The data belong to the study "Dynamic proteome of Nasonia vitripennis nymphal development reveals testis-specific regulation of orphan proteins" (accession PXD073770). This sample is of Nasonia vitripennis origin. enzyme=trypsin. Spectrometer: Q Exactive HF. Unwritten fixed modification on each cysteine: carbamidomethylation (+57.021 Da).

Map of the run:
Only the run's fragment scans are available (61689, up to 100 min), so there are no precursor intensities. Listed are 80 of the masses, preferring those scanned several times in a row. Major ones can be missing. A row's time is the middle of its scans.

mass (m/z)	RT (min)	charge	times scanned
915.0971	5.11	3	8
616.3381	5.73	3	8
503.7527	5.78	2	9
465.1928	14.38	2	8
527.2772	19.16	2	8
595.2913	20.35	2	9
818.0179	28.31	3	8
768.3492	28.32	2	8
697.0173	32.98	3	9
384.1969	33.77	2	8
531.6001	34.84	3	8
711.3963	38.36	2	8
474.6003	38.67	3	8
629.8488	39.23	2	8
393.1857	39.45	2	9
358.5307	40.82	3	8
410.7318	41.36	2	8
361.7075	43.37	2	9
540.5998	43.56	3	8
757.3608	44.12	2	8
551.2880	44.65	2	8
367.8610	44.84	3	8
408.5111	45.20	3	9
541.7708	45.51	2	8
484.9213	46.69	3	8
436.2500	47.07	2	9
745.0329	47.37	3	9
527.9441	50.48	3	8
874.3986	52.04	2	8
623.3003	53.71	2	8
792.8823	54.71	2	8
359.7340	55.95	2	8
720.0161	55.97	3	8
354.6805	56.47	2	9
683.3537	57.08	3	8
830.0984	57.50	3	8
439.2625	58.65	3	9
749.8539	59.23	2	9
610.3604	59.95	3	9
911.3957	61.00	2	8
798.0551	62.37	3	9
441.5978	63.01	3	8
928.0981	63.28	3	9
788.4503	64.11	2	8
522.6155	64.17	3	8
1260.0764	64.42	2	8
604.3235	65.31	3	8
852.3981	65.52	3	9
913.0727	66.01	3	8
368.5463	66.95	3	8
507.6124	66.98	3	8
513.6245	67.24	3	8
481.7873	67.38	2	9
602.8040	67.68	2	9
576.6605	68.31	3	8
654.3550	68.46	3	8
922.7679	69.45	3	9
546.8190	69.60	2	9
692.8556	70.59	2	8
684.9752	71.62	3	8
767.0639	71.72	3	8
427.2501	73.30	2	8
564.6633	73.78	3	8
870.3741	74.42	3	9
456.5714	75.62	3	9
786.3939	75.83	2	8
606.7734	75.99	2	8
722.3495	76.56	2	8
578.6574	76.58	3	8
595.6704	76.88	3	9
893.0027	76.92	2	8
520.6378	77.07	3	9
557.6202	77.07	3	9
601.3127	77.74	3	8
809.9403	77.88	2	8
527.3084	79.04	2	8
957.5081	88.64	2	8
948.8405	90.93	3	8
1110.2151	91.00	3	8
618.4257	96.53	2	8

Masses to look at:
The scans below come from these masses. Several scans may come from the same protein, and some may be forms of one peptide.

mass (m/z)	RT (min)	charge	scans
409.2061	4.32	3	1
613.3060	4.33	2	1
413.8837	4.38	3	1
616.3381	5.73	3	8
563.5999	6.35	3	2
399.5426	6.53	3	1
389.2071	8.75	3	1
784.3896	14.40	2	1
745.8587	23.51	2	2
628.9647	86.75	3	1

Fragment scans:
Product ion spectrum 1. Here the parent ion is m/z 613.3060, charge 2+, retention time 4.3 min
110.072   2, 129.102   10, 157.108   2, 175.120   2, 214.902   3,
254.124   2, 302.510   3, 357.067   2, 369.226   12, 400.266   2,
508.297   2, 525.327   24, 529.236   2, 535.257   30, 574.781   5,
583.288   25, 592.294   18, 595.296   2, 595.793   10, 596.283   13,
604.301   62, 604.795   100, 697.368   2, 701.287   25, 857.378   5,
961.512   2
Peaks accounted for: {"175.12": "y1 +R", "369.23": "y3 +PP", "525.33": "y4 +R", "697.37": "y6 +GD", "529.24": "b4", "701.29": "b6 +GD", "857.38": "b7 +R", "157.11": "y1-H2O", "508.30": "y4-NH3", "254.12": "b2-NH3", "604.30": "parent-H2O++", "604.80": "parent-NH3++"}
Matches:
- NREEGDRPPR [probable, 90%]
Source protein: Hyaluronan/mRNA-binding protein domain-containing protein (A0A7M7QJ52)

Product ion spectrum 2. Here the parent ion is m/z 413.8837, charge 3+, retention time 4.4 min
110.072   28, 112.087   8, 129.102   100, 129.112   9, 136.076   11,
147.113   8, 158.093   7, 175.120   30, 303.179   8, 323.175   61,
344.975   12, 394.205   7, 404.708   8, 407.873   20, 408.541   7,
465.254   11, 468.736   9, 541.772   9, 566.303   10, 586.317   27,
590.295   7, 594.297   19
Peaks accounted for: {"175.12": "y1 +R", "303.18": "y2 +Q", "323.18": "y5++ +GRE", "541.77": "y10++", "465.25": "b5", "594.30": "b6 +E", "468.74": "b9++ +GRE", "158.09": "y1-NH3", "129.11": "a1", "566.30": "a6", "407.87": "parent-NH3+++", "112.09": "immonium R-NH3"}
Matches:
- RGPPGEGREQR isolated at M+1 [confident, 99%]
Source protein: Hyaluronan/mRNA-binding protein domain-containing protein (A0A7M7QJ52)

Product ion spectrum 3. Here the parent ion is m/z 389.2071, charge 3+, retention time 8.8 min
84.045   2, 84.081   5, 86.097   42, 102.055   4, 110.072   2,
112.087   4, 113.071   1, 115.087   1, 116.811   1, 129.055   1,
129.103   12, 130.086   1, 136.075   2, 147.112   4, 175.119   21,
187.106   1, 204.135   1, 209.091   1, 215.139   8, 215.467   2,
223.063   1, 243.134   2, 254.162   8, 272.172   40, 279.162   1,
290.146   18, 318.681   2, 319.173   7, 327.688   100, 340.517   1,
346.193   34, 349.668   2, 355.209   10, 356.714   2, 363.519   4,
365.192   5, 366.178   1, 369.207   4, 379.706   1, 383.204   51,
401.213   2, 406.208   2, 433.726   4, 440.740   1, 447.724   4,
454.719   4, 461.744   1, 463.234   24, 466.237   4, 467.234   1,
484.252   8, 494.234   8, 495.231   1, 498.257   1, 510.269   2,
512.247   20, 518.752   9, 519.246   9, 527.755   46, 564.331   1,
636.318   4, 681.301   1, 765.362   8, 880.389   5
Peaks accounted for: {"175.12": "y1 +R", "272.17": "y2 +P", "401.21": "y3 +E", "279.16": "y4++ +R", "327.69": "y5++ +P", "346.19": "y8+++ +PRE", "383.20": "b3 +EPR", "512.25": "b4 +E", "447.72": "b7++ +PRE", "254.16": "y2-H2O", "318.68": "y5-H2O++", "319.17": "y5-NH3++", "461.74": "y7-NH3++", "510.27": "y8-NH3++", "209.09": "b2-H2O", "365.19": "b3-H2O", "366.18": "b3-NH3", "494.23": "b4-H2O", "102.06": "a1", "355.21": "a3", "484.25": "a4", "84.05": "immonium E-H2O", "112.09": "immonium R-NH3"}
Matches:
- EPREPREPR [confident, 99%]
Source protein: Hyaluronan/mRNA-binding protein domain-containing protein (A0A7M7QJ52)

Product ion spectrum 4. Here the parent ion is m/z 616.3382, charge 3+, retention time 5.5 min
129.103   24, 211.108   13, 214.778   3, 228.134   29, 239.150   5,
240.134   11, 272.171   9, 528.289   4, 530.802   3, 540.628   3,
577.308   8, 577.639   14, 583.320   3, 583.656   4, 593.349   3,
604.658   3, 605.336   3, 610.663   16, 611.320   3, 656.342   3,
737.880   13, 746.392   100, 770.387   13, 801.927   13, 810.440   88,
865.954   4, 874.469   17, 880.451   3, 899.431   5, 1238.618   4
Peaks accounted for: {"272.17": "y2 +PR", "528.29": "y4 +QQ", "656.34": "y5 +Q", "770.39": "y6 +N", "899.43": "y7 +E", "1238.62": "y10 +PNK", "746.39": "y12++ +PR", "810.44": "y13++ +K", "540.63": "y13+++", "874.47": "y14++ +Q", "228.13": "b2 +VQ", "737.88": "y12-NH3++", "801.93": "y13-NH3++", "865.95": "y14-NH3++", "211.11": "b2-NH3", "530.80": "b9-NH3++", "610.66": "parent-NH3+++", "593.35": "int(PRPNK)"}
Matches:
- VQKPRPNKENQQQPR [confident, 99%]
Source protein: Hyaluronan/mRNA-binding protein domain-containing protein (A0A7M7QJ52)

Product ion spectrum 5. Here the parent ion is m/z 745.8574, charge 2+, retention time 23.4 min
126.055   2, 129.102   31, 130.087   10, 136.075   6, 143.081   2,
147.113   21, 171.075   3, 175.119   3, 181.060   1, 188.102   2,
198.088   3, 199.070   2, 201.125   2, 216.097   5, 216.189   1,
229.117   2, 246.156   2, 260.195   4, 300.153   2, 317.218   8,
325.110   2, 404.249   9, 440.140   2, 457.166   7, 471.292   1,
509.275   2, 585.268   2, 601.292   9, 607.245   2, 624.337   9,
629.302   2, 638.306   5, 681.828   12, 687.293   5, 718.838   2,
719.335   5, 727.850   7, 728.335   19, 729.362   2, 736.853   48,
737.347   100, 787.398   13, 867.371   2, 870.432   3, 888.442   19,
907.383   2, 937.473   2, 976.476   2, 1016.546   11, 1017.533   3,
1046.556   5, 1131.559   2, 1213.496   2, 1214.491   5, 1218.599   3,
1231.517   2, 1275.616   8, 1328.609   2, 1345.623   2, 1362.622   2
Peaks accounted for: {"147.11": "y1 +K", "260.20": "y2 +I", "317.22": "y3 +G", "404.25": "y4 +S", "624.34": "y6 +GY", "787.40": "y7 +Y", "888.44": "y8 +T", "1016.55": "y9 +K", "1131.56": "y10 +D", "1218.60": "y11 +S", "1275.62": "y12 +G", "638.31": "y12++", "681.83": "y13++ +S", "216.10": "b2 +QS", "867.37": "b8", "1231.52": "b12", "129.10": "y1-H2O", "130.09": "y1-NH3", "870.43": "y8-H2O", "601.29": "y11-NH3++", "629.30": "y12-H2O++", "1345.62": "y13-NH3", "198.09": "b2-H2O", "199.07": "b2-NH3", "457.17": "b5-H2O", "585.27": "b6-H2O", "687.29": "b7-NH3", "907.38": "b9-NH3", "1213.50": "b12-H2O", "1214.49": "b12-NH3", "188.10": "a2", "736.85": "parent-H2O++", "737.35": "parent-NH3++", "136.08": "immonium Y"}
Matches:
- QSGSDKTYGYSGIK [confident, 99%]
Source protein: Hyaluronan/mRNA-binding protein domain-containing protein (A0A7M7QJ52)

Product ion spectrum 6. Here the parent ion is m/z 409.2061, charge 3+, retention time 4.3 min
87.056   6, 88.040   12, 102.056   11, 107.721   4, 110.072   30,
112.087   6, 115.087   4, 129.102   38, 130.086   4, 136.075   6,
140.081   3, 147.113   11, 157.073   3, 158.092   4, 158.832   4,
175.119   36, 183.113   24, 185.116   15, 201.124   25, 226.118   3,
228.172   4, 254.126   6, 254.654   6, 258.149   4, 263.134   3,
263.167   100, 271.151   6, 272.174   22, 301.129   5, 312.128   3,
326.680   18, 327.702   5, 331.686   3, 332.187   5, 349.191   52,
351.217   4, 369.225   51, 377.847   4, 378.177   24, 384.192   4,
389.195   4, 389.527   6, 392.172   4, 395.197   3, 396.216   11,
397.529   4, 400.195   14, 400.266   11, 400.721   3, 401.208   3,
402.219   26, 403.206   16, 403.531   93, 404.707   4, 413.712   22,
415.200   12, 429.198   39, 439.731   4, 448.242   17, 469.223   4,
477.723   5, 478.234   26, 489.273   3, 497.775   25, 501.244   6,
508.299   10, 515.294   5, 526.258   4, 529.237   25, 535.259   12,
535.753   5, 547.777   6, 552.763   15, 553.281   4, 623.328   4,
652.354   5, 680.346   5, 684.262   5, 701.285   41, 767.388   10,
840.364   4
The same neutral mass as scan 1, at another charge and at about the same time. The peaks in common include scan 1's b4, b6, y1 and y3.
Peaks accounted for: {"175.12": "y1 +R", "272.17": "y2 +P", "369.23": "y3 +P", "185.12": "y3++", "263.17": "y4++ +R", "349.19": "y6++ +GD", "413.71": "y7++ +E", "478.23": "y8++ +E", "271.15": "b2 +NR", "400.20": "b3 +E", "529.24": "b4 +E", "701.29": "b6 +GD", "429.20": "b7++ +R", "477.72": "b8++ +P", "158.09": "y1-NH3", "351.22": "y3-H2O", "508.30": "y4-NH3", "254.65": "y4-NH3++", "623.33": "y5-NH3", "680.35": "y6-NH3", "404.71": "y7-H2O++", "547.78": "y9-NH3++", "254.13": "b2-NH3", "684.26": "b6-NH3", "840.36": "b7-NH3", "87.06": "a1", "501.24": "a4", "403.21": "parent-H2O+++", "403.53": "parent-NH3+++", "88.04": "immonium D", "102.06": "immonium E", "112.09": "immonium R-NH3"}
Matches:
- NREEGDRPPR [confident, 99%]
Source protein: Hyaluronan/mRNA-binding protein domain-containing protein (A0A7M7QJ52)

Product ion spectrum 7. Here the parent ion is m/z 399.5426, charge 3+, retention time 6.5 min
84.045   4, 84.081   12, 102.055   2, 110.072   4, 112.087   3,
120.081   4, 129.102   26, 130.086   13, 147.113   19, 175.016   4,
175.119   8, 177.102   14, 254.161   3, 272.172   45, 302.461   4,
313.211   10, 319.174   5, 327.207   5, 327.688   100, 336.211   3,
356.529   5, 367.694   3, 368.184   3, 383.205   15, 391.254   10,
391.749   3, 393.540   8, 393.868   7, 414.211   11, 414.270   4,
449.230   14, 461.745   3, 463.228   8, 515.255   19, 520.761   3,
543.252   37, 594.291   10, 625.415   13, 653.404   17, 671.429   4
Peaks accounted for: {"175.12": "y1 +R", "272.17": "y2 +P", "327.69": "y5++ +PRE", "356.53": "y8+++ +QRE", "414.21": "b3 +EQR", "543.25": "b4 +E", "463.23": "b7++ +PRE", "254.16": "y2-H2O", "383.21": "y3-H2O", "319.17": "y5-NH3++", "461.75": "y7-NH3++", "102.06": "a1", "515.26": "a4", "393.54": "parent-H2O+++", "393.87": "parent-NH3+++", "84.05": "immonium E-H2O", "112.09": "immonium R-NH3"}
Matches:
- EQREPREPR [probable, 95%]
Source protein: Hyaluronan/mRNA-binding protein domain-containing protein (A0A7M7QJ52)

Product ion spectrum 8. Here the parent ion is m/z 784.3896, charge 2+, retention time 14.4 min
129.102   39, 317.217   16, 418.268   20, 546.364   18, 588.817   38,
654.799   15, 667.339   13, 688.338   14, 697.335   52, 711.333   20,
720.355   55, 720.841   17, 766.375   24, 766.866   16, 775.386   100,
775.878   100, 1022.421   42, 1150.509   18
Peaks accounted for: {"317.22": "y3 +GIK", "418.27": "y4 +T", "546.36": "y5 +K", "588.82": "y11++", "1022.42": "b9", "1150.51": "b10 +K", "654.80": "b12++ +TG", "711.33": "b13++ +I", "129.10": "y1-H2O", "775.39": "parent-H2O++", "775.88": "parent-NH3++"}
Matches:
- EFDRQSGSDKTGIK [probable, 90%]
Source protein: a variant or close relative of Hyaluronan/mRNA-binding protein domain-containing protein (A0A7M7QJ52)

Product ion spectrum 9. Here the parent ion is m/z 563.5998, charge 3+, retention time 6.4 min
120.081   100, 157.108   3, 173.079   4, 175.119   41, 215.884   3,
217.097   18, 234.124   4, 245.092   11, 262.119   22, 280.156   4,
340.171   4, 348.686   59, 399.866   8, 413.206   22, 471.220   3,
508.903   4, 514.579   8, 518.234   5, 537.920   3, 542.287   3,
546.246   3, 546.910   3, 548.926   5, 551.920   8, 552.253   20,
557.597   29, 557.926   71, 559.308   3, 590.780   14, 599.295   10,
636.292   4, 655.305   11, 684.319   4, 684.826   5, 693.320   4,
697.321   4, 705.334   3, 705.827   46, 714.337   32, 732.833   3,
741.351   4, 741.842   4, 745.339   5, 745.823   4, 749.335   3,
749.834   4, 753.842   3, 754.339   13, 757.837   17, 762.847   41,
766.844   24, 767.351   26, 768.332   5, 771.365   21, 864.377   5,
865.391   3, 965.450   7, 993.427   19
Peaks accounted for: {"175.12": "y1 +R", "559.31": "y4 +NNR", "280.16": "y4++", "348.69": "y5++ +H", "413.21": "y6++ +E", "599.30": "y9++ +SRE", "714.34": "y11++ +TE", "771.37": "y12++ +N", "514.58": "y12+++", "262.12": "b2 +FN", "864.38": "b7", "993.43": "b8 +E", "757.84": "b12++", "157.11": "y1-H2O", "542.29": "y4-NH3", "340.17": "y5-NH3++", "590.78": "y9-NH3++", "655.31": "y10-NH3++", "705.33": "y11-H2O++", "705.83": "y11-NH3++", "762.85": "y12-NH3++", "245.09": "b2-NH3", "749.34": "b12-NH3++", "234.12": "a2", "557.60": "parent-H2O+++", "557.93": "parent-NH3+++", "552.25": "int(REEH)", "120.08": "immonium F", "749.83": "b12-NH3++ isotope"}
Matches:
- FNTESREEHNNRR [confident, 99%]
Source protein: Hyaluronan/mRNA-binding protein domain-containing protein (A0A7M7QJ52)

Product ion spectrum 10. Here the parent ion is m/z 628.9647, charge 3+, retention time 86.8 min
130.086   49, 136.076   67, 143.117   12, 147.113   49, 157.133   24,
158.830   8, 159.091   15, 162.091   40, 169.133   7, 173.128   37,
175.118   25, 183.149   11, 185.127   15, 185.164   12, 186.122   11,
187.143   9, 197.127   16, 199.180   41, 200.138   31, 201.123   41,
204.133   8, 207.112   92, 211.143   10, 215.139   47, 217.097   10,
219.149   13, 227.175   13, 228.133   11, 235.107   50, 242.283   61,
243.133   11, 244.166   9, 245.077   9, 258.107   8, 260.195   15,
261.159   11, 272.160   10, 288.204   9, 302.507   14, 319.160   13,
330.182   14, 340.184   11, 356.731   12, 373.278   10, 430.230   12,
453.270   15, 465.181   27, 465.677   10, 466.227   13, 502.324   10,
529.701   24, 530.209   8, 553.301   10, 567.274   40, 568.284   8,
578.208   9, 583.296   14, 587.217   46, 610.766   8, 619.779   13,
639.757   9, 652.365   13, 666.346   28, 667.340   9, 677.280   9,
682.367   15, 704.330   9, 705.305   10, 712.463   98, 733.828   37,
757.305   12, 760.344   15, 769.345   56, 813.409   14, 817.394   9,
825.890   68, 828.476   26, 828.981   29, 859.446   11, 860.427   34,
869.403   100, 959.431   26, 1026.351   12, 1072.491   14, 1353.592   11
Peaks accounted for: {"147.11": "y1 +K", "260.20": "y2 +L", "373.28": "y3 +I", "187.14": "y3++", "502.32": "y4 +E", "712.46": "y6 +PL", "356.73": "y6++", "619.78": "y10++", "1353.59": "y11 +D", "677.28": "y11++", "733.83": "y12++ +L", "769.35": "y13++ +A", "825.89": "y14++ +L", "869.40": "y15++ +S", "235.11": "b2 +FS", "130.09": "y1-NH3", "610.77": "y10-H2O++", "760.34": "y13-H2O++", "817.39": "y14-NH3++", "217.10": "b2-H2O", "330.18": "b3-H2O", "207.11": "a2", "272.16": "int(SLA)", "340.18": "int(PLE)", "453.27": "int(PLEI)"}
Matches:
- FSLALDEDEDPLEILK plus a calcium ion in place of two protons (+37.947 Da), site not determined [probable, 90%]
Source protein: Hyaluronan/mRNA-binding protein domain-containing protein (A0A7M7QJ52)

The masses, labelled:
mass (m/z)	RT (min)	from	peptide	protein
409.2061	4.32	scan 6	NREEGDRPPR	Hyaluronan/mRNA-binding protein domain-containing protein (A0A7M7QJ52)
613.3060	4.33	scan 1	NREEGDRPPR	Hyaluronan/mRNA-binding protein domain-containing protein (A0A7M7QJ52)
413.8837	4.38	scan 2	RGPPGEGREQR isolated at M+1	Hyaluronan/mRNA-binding protein domain-containing protein (A0A7M7QJ52)
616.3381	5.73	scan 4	VQKPRPNKENQQQPR	Hyaluronan/mRNA-binding protein domain-containing protein (A0A7M7QJ52)
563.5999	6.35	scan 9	FNTESREEHNNRR	Hyaluronan/mRNA-binding protein domain-containing protein (A0A7M7QJ52)
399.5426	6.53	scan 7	EQREPREPR	Hyaluronan/mRNA-binding protein domain-containing protein (A0A7M7QJ52)
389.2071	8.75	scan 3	EPREPREPR	Hyaluronan/mRNA-binding protein domain-containing protein (A0A7M7QJ52)
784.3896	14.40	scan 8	EFDRQSGSDKTGIK	a variant or close relative of Hyaluronan/mRNA-binding protein domain-containing protein (A0A7M7QJ52)
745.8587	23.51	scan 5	QSGSDKTYGYSGIK	Hyaluronan/mRNA-binding protein domain-containing protein (A0A7M7QJ52)
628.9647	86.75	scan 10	FSLALDEDEDPLEILK, carrying a calcium ion in place of two protons (+37.947 Da) at an undetermined site	Hyaluronan/mRNA-binding protein domain-containing protein (A0A7M7QJ52)

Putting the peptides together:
- Scans 1, 2, 3, 4, 5, 6, 7, 8, 9 and 10: 9 peptides of Hyaluronan/mRNA-binding protein domain-containing protein (A0A7M7QJ52) or of its close relatives.